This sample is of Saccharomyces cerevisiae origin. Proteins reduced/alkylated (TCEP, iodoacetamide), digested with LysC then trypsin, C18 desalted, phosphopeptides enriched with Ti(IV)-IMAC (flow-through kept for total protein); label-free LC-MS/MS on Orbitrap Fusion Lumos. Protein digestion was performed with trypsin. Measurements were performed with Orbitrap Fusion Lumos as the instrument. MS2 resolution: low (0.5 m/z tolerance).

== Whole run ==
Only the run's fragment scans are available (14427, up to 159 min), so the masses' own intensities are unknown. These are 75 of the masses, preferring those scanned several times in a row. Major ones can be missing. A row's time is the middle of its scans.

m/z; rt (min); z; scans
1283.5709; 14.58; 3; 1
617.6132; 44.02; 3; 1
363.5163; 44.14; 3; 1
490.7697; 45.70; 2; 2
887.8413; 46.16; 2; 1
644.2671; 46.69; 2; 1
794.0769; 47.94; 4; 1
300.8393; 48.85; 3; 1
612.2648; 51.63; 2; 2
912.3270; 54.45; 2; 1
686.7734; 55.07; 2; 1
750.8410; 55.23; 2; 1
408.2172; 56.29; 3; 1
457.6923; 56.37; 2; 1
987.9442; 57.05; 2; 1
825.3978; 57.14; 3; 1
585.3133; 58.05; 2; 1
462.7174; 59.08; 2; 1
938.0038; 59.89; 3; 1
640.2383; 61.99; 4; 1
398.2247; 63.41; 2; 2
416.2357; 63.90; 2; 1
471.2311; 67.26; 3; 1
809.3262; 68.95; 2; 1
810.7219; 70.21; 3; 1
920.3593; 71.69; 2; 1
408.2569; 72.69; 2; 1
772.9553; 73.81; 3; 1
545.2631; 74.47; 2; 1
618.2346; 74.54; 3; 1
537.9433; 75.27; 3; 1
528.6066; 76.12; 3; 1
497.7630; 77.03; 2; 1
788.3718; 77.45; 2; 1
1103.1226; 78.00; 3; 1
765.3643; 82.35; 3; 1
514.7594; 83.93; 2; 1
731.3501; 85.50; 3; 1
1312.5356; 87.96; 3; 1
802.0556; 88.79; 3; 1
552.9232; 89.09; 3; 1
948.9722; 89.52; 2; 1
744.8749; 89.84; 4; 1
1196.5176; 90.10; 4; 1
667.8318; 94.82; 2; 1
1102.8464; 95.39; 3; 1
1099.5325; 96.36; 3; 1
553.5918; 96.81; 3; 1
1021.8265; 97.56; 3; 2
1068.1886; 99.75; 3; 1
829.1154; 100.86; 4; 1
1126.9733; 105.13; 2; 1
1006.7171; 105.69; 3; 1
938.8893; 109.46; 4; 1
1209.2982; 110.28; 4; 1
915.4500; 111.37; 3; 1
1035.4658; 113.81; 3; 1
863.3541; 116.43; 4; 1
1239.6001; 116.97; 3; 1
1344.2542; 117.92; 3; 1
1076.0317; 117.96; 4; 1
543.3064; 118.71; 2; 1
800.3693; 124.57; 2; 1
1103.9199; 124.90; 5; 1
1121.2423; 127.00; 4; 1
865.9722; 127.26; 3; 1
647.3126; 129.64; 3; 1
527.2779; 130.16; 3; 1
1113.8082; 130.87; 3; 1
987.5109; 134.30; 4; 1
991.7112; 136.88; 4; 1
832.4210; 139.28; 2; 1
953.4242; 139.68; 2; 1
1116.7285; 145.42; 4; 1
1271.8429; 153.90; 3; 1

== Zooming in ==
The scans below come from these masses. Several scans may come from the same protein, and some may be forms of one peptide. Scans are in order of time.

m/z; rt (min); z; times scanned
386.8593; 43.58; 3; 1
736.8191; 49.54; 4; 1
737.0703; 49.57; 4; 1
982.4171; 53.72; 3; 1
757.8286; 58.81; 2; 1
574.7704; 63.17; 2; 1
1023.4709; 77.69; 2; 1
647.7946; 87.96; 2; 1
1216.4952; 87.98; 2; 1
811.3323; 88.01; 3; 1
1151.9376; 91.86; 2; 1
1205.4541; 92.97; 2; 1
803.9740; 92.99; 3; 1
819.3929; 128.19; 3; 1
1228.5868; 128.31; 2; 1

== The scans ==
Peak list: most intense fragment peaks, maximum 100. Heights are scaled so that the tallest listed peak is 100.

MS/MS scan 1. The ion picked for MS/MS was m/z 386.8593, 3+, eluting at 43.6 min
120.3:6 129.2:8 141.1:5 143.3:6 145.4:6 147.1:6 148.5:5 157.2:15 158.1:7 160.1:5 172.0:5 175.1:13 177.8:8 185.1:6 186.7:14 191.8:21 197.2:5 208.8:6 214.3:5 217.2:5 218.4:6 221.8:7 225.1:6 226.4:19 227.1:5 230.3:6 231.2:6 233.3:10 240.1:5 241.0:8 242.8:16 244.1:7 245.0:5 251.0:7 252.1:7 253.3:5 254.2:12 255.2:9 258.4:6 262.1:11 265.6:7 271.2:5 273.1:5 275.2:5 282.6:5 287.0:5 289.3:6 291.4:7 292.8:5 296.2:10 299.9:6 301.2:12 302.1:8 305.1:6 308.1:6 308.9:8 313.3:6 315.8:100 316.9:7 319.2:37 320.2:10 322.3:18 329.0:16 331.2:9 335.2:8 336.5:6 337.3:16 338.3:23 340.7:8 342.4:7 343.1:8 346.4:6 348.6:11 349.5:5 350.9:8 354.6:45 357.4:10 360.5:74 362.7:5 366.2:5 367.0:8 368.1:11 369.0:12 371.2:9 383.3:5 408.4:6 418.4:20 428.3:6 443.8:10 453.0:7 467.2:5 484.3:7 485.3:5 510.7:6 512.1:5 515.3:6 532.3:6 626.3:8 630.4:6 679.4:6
What it could be:
#1 RRS[Phospho]FNVGSR, very high
From: eIF-2-alpha kinase GCN2 (GCN2, P15442)
Ions assigned: [(129.2, "a1"), (157.2, "b2^2 or y1-18"), (175.1, "y1"), (191.8, "b3-98^2"), (262.1, "y2"), (296.2, "b2-17 or b8-98^3"), (301.2, "y3-18"), (313.3, "b2"), (319.2, "y3"), (322.3, "b5-98^2"), (354.6, "precursor-98^3"), (371.2, "b5^2"), (418.4, "y4"), (443.8, "b8-98^2"), (532.3, "y5"), (679.4, "y6")]

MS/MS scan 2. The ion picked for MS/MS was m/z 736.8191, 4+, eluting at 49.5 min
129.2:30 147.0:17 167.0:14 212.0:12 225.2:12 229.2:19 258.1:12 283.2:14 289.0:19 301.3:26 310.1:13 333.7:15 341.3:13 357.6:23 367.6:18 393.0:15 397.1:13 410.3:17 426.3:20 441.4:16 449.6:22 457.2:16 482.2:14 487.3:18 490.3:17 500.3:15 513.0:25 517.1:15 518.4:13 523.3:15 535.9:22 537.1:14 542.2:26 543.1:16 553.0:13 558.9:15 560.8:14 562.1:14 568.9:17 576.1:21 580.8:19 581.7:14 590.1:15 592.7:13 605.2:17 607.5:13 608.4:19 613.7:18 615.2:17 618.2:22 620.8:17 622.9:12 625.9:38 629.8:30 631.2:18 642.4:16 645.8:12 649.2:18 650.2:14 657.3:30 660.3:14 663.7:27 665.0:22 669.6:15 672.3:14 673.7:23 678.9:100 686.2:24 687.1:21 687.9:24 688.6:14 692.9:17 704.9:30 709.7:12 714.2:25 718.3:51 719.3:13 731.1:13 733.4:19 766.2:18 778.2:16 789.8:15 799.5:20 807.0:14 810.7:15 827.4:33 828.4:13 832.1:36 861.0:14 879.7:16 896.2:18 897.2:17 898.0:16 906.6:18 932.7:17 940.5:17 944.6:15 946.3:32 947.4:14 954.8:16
What it could be:
#1 YHQNNGIINNDGSNNNDNNNSNNNNR, very high
From: Meiotic activator RIM4 (RIM4, P38741)
Ions assigned: [(289.0, "y2"), (631.2, "y5"), (642.4, "b11^2"), (657.3, "b5"), (714.2, "b6 or b13^2"), (718.3, "y6"), (719.3, "y6 M+1"), (827.4, "b7"), (832.1, "y7"), (940.5, "b8"), (946.3, "y8"), (947.4, "y8 M+1")]

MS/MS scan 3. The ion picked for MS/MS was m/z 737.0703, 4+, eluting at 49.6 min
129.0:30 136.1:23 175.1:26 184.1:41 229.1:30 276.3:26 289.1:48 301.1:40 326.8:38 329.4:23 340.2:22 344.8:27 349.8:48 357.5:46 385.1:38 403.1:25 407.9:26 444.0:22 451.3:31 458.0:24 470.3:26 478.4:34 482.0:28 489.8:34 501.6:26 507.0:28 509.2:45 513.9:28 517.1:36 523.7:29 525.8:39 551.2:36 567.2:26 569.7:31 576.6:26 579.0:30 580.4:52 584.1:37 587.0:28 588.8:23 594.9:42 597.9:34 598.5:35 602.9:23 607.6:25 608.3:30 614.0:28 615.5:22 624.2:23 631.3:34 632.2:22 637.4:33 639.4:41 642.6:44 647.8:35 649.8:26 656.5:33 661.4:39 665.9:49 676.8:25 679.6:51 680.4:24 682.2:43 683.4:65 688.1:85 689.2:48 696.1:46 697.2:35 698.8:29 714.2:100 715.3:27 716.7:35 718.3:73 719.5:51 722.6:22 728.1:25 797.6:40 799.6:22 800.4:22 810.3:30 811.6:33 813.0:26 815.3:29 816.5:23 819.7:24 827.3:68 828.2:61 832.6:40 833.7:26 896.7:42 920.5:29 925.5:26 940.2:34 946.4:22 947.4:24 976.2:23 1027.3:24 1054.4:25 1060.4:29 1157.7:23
What it could be:
#1 YHQNNGIINNDGSNNNDNNNSNNNNR picked at isotope +1, very high
From: Meiotic activator RIM4 (RIM4, P38741)
Ions assigned: [(175.1, "y1"), (289.1, "y2"), (301.1, "b2"), (329.4, "b5^2"), (385.1, "y3-18"), (403.1, "y3"), (517.1, "y4"), (631.3, "y5"), (714.2, "b6 or b13^2"), (718.3, "y6"), (810.3, "b7-17"), (815.3, "y7-17"), (827.3, "b7"), (946.4, "y8"), (1054.4, "b9"), (1060.4, "y9"), (1157.7, "b21^2")]

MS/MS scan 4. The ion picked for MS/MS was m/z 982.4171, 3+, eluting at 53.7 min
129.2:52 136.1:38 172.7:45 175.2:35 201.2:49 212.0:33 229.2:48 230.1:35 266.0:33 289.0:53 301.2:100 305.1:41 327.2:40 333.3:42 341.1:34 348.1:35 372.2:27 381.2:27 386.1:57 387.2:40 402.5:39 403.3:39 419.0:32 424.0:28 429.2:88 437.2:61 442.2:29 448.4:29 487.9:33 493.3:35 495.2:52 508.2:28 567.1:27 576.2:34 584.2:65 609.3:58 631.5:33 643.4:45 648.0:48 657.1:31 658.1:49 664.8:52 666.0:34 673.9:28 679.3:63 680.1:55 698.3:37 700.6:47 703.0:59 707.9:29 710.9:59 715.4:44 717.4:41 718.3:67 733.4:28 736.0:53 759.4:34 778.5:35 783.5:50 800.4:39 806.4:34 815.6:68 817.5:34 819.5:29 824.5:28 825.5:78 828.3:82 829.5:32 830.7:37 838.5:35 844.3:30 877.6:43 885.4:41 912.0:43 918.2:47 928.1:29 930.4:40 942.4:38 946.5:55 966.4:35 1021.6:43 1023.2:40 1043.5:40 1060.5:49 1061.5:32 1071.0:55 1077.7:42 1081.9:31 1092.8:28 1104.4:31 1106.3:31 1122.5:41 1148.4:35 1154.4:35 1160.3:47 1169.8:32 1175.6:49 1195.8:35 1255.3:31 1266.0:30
Against scan 2, the neutral mass is about 0.98 Da heavier. Shared peaks include scan 2's y2, y5, y6 and y8.
What it could be:
#1 YHQNN[Deamidated]GIINNDGSNNNDNNNSNNNNR, moderate
#2 YHQN[Deamidated]NGIINNDGSNNNDNNNSNNNNR, very low
From: Meiotic activator RIM4 (RIM4, P38741)
Ions assigned (best match): [(136.1, "imm Y"), (175.2, "y1"), (289.0, "y2"), (301.2, "b2"), (403.3, "y3"), (429.2, "b3"), (631.5, "y5"), (718.3, "y6"), (759.4, "y13^2"), (828.3, "b7"), (829.5, "b7 M+1"), (928.1, "y25^3"), (946.5, "y8"), (1060.5, "y9"), (1061.5, "y9 M+1"), (1175.6, "y10")]

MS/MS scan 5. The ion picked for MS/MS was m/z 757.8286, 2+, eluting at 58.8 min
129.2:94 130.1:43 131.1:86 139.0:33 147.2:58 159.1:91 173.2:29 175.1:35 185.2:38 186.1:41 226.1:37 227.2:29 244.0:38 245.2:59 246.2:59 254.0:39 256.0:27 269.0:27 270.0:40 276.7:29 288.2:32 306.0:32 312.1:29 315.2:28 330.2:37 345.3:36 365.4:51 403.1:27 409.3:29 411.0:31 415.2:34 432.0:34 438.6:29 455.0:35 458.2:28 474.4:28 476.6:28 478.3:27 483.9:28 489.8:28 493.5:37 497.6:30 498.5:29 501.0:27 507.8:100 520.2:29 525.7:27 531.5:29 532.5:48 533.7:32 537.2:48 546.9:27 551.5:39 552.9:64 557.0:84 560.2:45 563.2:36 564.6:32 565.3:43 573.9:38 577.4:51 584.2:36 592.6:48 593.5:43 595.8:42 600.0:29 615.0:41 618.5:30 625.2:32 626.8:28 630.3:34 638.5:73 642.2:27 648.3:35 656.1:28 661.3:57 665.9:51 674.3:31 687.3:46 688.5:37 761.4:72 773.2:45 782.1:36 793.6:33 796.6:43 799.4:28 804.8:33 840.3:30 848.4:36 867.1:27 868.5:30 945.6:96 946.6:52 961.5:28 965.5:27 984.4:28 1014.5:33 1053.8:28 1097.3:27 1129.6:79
What it could be:
#1 SAEDS[Phospho]PSSNGGTVVK, very high
From: Transcription factor tau 138 kDa subunit (TFC3, P34111)
Ions assigned: [(129.2, "y1-18"), (131.1, "a2"), (147.2, "y1"), (159.1, "b2"), (246.2, "y2"), (288.2, "b3"), (345.3, "y3"), (403.1, "b4"), (557.0, "y11^2"), (674.3, "y7"), (761.4, "y8"), (848.4, "y9"), (945.6, "y10"), (946.6, "y10 M+1"), (1014.5, "y11-98"), (1129.6, "y12-98")]

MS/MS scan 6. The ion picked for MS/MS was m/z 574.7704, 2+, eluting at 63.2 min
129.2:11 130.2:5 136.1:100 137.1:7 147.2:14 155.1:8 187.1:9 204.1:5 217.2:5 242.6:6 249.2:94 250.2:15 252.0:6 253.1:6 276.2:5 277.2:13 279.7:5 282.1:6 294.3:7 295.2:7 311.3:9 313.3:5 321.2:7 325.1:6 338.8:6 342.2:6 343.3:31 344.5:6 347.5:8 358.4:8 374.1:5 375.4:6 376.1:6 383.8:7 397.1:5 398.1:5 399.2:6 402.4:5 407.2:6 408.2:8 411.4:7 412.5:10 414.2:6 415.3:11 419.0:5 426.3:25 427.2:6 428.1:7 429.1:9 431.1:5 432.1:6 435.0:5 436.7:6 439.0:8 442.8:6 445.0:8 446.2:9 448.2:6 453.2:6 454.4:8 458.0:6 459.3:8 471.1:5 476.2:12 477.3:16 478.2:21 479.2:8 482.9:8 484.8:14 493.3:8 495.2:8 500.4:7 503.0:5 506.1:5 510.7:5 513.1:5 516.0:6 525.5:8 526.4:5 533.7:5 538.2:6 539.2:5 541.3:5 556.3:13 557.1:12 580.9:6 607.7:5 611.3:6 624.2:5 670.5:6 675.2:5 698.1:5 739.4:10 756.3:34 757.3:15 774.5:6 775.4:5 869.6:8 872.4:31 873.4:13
What it could be:
#1 YLSSSST[Phospho]PVK, high
#2 YLSSSS[Phospho]TPVK, very low
From: Bud emergence protein 1 (BEM1, P29366)
Ions assigned (best match): [(129.2, "y1-18"), (147.2, "y1"), (249.2, "a2"), (277.2, "b2"), (343.3, "y3"), (426.3, "y4-98"), (427.2, "y4-98 M+1"), (538.2, "b5"), (611.3, "y5"), (774.5, "y8-98"), (872.4, "y8"), (873.4, "y8 M+1")]

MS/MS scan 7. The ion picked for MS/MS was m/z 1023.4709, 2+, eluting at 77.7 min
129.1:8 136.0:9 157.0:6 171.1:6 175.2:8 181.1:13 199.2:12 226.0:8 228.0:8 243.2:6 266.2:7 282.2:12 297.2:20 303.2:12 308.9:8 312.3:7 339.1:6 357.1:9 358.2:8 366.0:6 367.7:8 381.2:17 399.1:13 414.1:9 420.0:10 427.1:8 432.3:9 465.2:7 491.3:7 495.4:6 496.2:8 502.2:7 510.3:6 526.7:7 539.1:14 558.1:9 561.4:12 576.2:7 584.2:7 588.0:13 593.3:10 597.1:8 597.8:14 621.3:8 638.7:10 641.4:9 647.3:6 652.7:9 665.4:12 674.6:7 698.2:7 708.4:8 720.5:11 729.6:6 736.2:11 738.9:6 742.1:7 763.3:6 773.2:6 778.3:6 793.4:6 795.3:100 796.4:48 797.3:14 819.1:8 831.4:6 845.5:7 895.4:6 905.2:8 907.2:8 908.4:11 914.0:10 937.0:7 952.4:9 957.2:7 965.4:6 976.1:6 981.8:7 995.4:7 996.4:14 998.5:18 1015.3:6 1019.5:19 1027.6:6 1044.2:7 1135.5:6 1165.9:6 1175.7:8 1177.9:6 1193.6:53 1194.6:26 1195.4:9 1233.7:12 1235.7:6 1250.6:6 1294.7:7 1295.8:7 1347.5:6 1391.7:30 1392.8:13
What it could be:
#1 ES[Phospho]ISGTPTPTSIPHEEQR, low
#2 ESIS[Phospho]GTPTPTSIPHEEQR, very low
#3 ESISGT[Phospho]PTPTSIPHEEQR, very low
#4 ESISGTPT[Phospho]PTSIPHEEQR, very low
From: Pyridoxamine 5'-phosphate oxidase homolog (YPR172W, Q06608)
Ions assigned (best match): [(175.2, "y1"), (199.2, "b2-98"), (297.2, "b2"), (303.2, "y2"), (312.3, "b3-98"), (399.1, "b4-98"), (432.3, "y3"), (561.4, "y4"), (698.2, "y5"), (778.3, "y6-17"), (795.3, "y6"), (796.4, "y6 M+1"), (819.1, "y15^2"), (908.4, "y7"), (995.4, "y8"), (1175.7, "y10-18"), (1193.6, "y10"), (1194.6, "y10 M+1"), (1233.7, "b12-18"), (1250.6, "b13-98"), (1294.7, "y11"), (1295.8, "y11 M+1"), (1391.7, "y12"), (1392.8, "y12 M+1")]

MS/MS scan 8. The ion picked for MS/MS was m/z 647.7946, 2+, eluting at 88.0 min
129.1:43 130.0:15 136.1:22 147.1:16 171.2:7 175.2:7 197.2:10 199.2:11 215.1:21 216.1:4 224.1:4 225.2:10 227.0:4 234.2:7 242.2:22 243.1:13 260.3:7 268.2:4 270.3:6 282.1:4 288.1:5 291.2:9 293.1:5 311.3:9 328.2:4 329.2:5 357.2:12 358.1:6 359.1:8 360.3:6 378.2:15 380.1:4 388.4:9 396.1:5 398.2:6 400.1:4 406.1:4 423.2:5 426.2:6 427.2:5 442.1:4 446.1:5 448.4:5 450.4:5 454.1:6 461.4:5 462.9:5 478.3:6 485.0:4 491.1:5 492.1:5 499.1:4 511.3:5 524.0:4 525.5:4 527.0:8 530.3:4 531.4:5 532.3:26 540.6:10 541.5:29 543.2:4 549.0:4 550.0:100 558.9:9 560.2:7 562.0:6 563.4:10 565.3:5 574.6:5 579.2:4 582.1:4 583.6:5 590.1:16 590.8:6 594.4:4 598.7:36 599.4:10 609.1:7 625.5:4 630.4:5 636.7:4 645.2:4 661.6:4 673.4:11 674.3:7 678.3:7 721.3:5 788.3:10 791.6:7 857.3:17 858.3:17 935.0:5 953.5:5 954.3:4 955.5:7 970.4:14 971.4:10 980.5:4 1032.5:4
What it could be:
#1 KLS[Phospho]DLS[Phospho]LSGSK, high
From: Bud emergence protein 1 (BEM1, P29366)
Ions assigned: [(129.1, "y1-18"), (147.1, "y1"), (224.1, "b2-18"), (225.2, "b2-17"), (234.2, "y2"), (242.2, "b2"), (291.2, "y3"), (311.3, "b3-98"), (378.2, "y4"), (426.2, "b4-98"), (560.2, "y6-98"), (598.7, "precursor-98^2"), (673.4, "y7-98"), (788.3, "y8-98"), (955.5, "y9-98")]

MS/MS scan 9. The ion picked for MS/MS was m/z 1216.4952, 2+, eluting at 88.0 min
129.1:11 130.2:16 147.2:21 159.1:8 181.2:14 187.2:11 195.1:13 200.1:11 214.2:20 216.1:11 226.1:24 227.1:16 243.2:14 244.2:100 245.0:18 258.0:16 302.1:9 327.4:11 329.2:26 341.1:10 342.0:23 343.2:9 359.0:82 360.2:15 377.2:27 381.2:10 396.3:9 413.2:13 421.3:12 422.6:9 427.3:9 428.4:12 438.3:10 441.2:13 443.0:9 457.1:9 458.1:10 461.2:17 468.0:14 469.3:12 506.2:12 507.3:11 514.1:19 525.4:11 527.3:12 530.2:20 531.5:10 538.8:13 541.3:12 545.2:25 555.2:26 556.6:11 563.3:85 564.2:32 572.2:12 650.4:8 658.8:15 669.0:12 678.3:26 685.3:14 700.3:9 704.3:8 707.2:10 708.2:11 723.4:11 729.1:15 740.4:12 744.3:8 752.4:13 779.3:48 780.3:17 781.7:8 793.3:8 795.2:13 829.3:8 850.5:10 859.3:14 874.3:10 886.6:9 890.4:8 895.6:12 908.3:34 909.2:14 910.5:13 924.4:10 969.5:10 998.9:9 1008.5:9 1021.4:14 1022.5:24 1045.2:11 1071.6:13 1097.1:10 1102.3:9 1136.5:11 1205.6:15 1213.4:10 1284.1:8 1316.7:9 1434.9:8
What it could be:
#1 NEDVNIDSNQS[Phospho]DIETDGETEK, moderate
#2 NEDVNIDS[Phospho]NQSDIETDGETEK, very low
From: Conserved oligomeric Golgi complex subunit 4 (COG4, Q06096)
Ions assigned (best match): [(129.1, "y1-18"), (147.2, "y1"), (216.1, "a2"), (226.1, "b2-18"), (244.2, "b2"), (341.1, "b3-18"), (342.0, "b3-17"), (359.0, "b3"), (360.2, "b3 M+1"), (377.2, "y3"), (441.2, "b4-17"), (458.1, "b4"), (506.2, "y4"), (555.2, "b5-17"), (563.3, "y5"), (564.2, "y5 M+1"), (572.2, "b5"), (678.3, "y6"), (685.3, "b6"), (779.3, "y7"), (780.3, "y7 M+1"), (890.4, "y8-18"), (908.3, "y8"), (909.2, "y8 M+1"), (1021.4, "y9"), (1136.5, "y10"), (1205.6, "y11-98")]

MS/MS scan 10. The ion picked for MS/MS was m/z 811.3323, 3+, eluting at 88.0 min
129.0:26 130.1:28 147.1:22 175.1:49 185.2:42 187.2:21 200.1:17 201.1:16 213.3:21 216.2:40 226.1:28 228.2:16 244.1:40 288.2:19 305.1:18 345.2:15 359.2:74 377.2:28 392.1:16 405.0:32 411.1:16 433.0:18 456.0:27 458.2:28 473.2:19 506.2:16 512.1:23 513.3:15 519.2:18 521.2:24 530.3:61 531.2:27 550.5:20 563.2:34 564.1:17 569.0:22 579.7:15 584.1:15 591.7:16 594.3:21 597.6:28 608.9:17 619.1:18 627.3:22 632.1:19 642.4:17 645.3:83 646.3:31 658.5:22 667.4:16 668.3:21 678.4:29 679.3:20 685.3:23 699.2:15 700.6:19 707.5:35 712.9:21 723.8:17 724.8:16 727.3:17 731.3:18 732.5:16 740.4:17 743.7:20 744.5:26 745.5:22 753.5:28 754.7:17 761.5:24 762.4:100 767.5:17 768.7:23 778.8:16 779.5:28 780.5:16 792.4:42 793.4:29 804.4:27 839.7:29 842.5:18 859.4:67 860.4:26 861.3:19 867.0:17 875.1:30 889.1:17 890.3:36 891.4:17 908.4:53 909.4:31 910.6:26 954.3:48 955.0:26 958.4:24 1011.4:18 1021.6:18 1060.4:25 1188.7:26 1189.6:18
What it could be:
#1 NEDVNIDSNQS[Phospho]DIETDGETEK, moderate
#2 NEDVNIDS[Phospho]NQSDIETDGETEK, very low
From: Conserved oligomeric Golgi complex subunit 4 (COG4, Q06096)
Ions assigned (best match): [(130.1, "y1-17"), (147.1, "y1"), (216.2, "a2"), (226.1, "b2-18"), (244.1, "b2"), (359.2, "b3"), (377.2, "y3"), (458.2, "b4"), (506.2, "y4"), (563.2, "y5"), (569.0, "y10^2"), (667.4, "y12-98^2 or b6-18"), (678.4, "y6"), (685.3, "b6"), (779.5, "y7"), (780.5, "y7 M+1"), (859.4, "a8"), (908.4, "y8"), (909.4, "y8 M+1"), (1021.6, "y9")]

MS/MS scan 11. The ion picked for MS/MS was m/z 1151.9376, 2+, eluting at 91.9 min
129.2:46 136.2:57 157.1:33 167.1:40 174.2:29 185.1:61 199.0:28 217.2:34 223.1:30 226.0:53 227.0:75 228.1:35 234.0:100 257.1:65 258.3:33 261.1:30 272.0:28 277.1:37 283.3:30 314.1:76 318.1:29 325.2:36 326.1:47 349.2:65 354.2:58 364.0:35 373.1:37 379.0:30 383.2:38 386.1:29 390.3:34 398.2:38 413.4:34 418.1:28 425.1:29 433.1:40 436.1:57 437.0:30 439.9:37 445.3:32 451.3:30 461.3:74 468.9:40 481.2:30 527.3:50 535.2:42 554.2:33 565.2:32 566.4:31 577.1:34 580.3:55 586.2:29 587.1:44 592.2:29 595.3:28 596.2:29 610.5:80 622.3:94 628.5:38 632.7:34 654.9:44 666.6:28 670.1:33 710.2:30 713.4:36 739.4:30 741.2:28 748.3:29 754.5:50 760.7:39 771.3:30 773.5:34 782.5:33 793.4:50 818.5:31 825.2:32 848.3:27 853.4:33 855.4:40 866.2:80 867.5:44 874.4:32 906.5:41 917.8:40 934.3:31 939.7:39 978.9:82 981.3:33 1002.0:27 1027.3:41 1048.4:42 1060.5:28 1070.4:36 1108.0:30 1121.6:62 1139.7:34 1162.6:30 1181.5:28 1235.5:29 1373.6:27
What it could be:
#1 GS[Phospho]PSFEYDSNSADEDSVSDSK, moderate
#2 GSPS[Phospho]FEYDSNSADEDSVSDSK, very low
#3 GSPSFEYDS[Phospho]NSADEDSVSDSK, very low
#4 GSPSFEYDSNS[Phospho]ADEDSVSDSK, very low
From: Transcription factor tau 138 kDa subunit (TFC3, P34111)
Ions assigned (best match): [(136.2, "imm Y"), (234.0, "y2"), (349.2, "y3"), (418.1, "y4-18"), (436.1, "y4"), (535.2, "y5"), (587.1, "b6-98"), (622.3, "y6"), (848.3, "b7 or y8-18"), (866.2, "y8"), (874.4, "y16^2"), (981.3, "y9"), (1235.5, "y12-18")]

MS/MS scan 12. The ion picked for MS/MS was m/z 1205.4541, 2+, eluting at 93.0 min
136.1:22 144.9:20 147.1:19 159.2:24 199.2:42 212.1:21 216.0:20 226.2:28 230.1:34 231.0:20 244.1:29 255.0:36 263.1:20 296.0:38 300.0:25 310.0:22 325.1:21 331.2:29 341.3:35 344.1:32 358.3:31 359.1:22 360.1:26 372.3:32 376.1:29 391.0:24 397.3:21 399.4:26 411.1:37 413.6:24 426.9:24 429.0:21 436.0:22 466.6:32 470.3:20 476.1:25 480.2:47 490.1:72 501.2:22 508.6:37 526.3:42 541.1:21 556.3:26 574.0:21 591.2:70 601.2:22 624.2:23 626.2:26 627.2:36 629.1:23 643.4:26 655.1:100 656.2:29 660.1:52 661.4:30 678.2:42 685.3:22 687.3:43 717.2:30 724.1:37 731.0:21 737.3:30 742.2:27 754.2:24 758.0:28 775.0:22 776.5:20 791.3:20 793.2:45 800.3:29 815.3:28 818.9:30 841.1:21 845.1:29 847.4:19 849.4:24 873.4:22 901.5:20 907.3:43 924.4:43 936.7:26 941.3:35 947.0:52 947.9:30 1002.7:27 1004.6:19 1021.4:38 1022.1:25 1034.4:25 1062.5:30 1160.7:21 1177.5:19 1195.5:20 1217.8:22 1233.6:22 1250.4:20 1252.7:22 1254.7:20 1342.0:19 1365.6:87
What it could be:
#1 LLS[Phospho]DDEYEDDNNNDSTNNDK, very high
From: RNA polymerase II transcriptional coactivator SUB1 (SUB1, P54000)
Ions assigned: [(136.1, "imm Y"), (147.1, "y1"), (199.2, "a2"), (376.1, "y3 or b3-18"), (411.1, "b4-98"), (490.1, "y4"), (526.3, "b5-98"), (591.2, "y5"), (624.2, "b5"), (655.1, "b6-98"), (656.2, "b6-98 M+1"), (678.2, "y6"), (793.2, "y7"), (907.3, "y8"), (1021.4, "y9"), (1062.5, "b9-98"), (1177.5, "b10-98"), (1250.4, "y11"), (1365.6, "y12")]

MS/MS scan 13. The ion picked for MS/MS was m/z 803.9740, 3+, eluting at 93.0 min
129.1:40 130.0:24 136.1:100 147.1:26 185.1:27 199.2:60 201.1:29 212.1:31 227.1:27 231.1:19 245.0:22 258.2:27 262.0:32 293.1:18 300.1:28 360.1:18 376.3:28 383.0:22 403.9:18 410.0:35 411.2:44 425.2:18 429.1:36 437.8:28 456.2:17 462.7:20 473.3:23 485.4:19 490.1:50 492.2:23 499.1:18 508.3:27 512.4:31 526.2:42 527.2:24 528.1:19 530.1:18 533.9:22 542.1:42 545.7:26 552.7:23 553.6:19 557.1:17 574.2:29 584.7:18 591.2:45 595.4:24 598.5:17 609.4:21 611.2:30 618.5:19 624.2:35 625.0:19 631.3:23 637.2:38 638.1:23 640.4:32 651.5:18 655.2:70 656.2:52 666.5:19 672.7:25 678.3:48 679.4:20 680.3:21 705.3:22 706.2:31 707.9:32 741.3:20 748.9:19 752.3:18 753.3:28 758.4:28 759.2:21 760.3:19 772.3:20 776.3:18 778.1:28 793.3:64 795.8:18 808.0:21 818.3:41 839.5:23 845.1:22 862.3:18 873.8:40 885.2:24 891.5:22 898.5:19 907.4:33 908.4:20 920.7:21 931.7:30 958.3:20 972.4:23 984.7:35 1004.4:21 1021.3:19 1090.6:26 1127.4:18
Same neutral mass as scan 12, at another charge and at about the same time. The peaks in common include that scan's b5, y1, y4, y5, y6, y7, y8 and y9.
What it could be:
#1 LLS[Phospho]DDEYEDDNNNDSTNNDK, very high
From: RNA polymerase II transcriptional coactivator SUB1 (SUB1, P54000)
Ions assigned: [(129.1, "y1-18"), (136.1, "imm Y"), (147.1, "y1"), (199.2, "a2"), (227.1, "b2"), (262.0, "y2"), (411.2, "b4-98"), (490.1, "y4"), (526.2, "b5-98"), (574.2, "y5-17"), (591.2, "y5"), (624.2, "b5"), (625.0, "b5 M+1"), (655.2, "b6-98"), (678.3, "y6"), (679.4, "y6 M+1"), (752.3, "b12^2"), (753.3, "b6"), (793.3, "y7"), (818.3, "b7-98 or b14-98^2"), (907.4, "y8"), (908.4, "y8 M+1"), (1021.3, "y9")]

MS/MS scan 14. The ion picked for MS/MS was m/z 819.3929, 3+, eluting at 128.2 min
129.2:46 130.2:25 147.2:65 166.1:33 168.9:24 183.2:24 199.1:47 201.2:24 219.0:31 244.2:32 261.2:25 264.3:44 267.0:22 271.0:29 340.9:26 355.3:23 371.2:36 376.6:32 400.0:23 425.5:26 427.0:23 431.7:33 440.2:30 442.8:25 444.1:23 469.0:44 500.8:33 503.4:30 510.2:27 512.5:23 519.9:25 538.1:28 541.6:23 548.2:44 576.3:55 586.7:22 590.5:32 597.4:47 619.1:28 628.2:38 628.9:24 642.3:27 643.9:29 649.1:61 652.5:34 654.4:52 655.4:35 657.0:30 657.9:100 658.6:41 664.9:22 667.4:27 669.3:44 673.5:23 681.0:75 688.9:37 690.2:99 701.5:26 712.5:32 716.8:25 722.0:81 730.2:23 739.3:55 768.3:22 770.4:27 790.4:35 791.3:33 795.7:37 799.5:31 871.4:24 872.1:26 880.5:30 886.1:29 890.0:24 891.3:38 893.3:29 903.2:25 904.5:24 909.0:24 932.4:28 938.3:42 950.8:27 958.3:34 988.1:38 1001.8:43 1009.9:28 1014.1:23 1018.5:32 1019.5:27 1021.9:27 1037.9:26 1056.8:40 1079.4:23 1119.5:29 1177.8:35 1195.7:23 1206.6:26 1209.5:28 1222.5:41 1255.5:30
What it could be:
#1 TPSADS[Phospho]LPLSNSSTDLTISDNIK, very low
#2 TPS[Phospho]ADSLPLSNSSTDLTISDNIK, very low
#3 TPSADSLPLS[Phospho]NSSTDLTISDNIK, very low
#4 TPSADSLPLSNS[Phospho]STDLTISDNIK, very low
From: Protein ECM25 (ECM25, P32525)
Ions assigned (best match): [(129.2, "y1-18"), (147.2, "y1"), (199.1, "b2"), (576.3, "y5"), (654.4, "b7-98"), (669.3, "b13^2"), (790.4, "y7"), (1018.5, "y9"), (1119.5, "y10"), (1206.6, "y11")]

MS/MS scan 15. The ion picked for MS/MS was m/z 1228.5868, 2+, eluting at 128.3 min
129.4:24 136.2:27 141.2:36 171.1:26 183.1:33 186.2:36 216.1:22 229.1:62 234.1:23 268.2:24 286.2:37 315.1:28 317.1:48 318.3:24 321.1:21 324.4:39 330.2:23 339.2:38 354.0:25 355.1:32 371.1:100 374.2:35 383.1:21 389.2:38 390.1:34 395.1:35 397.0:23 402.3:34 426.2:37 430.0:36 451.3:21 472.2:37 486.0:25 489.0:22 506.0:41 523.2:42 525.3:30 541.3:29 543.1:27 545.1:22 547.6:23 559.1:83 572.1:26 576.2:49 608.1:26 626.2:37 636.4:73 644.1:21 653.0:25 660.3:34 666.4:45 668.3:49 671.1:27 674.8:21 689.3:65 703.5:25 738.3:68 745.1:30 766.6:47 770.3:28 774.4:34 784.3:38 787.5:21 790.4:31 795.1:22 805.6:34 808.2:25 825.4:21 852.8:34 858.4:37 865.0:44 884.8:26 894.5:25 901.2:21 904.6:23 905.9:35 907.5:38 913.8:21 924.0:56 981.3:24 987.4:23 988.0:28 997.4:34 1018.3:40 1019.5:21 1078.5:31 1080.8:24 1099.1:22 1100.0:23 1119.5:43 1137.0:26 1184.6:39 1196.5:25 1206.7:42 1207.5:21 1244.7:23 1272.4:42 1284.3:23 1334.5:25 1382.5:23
What it could be:
#1 TPSADSLPLS[Phospho]NSSTDLTISDNIK, low
#2 TPSADS[Phospho]LPLSNSSTDLTISDNIK, very low
#3 TPSADSLPLSNS[Phospho]STDLTISDNIK, very low
From: Protein ECM25 (ECM25, P32525)
Ions assigned (best match): [(171.1, "a2"), (286.2, "b3"), (374.2, "y3"), (472.2, "b5"), (559.1, "b6"), (576.2, "y5"), (644.1, "a7"), (689.3, "y6"), (790.4, "y7"), (1119.5, "y10")]

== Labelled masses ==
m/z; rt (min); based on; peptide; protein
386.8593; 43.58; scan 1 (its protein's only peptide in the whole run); RRS[Phospho]FNVGSR; GCN2 (rests on one peptide)
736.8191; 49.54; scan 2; YHQNNGIINNDGSNNNDNNNSNNNNR; RIM4
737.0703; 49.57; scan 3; YHQNNGIINNDGSNNNDNNNSNNNNR picked at isotope +1; RIM4
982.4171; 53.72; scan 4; YHQNN[Deamidated]GIINNDGSNNNDNNNSNNNNR (site uncertain); RIM4
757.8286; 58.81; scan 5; SAEDS[Phospho]PSSNGGTVVK; TFC3
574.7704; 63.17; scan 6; YLSSSST[Phospho]PVK (site uncertain); BEM1
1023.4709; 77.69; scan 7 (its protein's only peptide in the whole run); ES[Phospho]ISGTPTPTSIPHEEQR (site uncertain); YPR172W (rests on one peptide)
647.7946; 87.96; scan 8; KLS[Phospho]DLS[Phospho]LSGSK; BEM1
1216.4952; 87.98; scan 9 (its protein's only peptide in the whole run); NEDVNIDSNQS[Phospho]DIETDGETEK (site uncertain); COG4 (rests on one peptide)
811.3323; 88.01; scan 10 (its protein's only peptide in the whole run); NEDVNIDSNQS[Phospho]DIETDGETEK (site uncertain); COG4 (rests on one peptide)
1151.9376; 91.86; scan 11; GS[Phospho]PSFEYDSNSADEDSVSDSK (site uncertain); TFC3
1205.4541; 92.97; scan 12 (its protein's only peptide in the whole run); LLS[Phospho]DDEYEDDNNNDSTNNDK; SUB1 (rests on one peptide)
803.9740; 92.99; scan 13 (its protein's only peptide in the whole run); LLS[Phospho]DDEYEDDNNNDSTNNDK; SUB1 (rests on one peptide)
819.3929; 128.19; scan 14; TPSADS[Phospho]LPLSNSSTDLTISDNIK (site uncertain); ECM25
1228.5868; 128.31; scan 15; TPSADSLPLS[Phospho]NSSTDLTISDNIK (site uncertain); ECM25

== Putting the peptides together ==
- Scans 5 and 11: 2 peptides of Transcription factor tau 138 kDa subunit (TFC3, P34111). These scans cover residues 267-287 and 522-536 of its 1160 residues.
- Scans 6 and 8: 2 peptides of Bud emergence protein 1 (BEM1, P29366). These scans cover residues 45-54 and 456-466 of its 551 residues.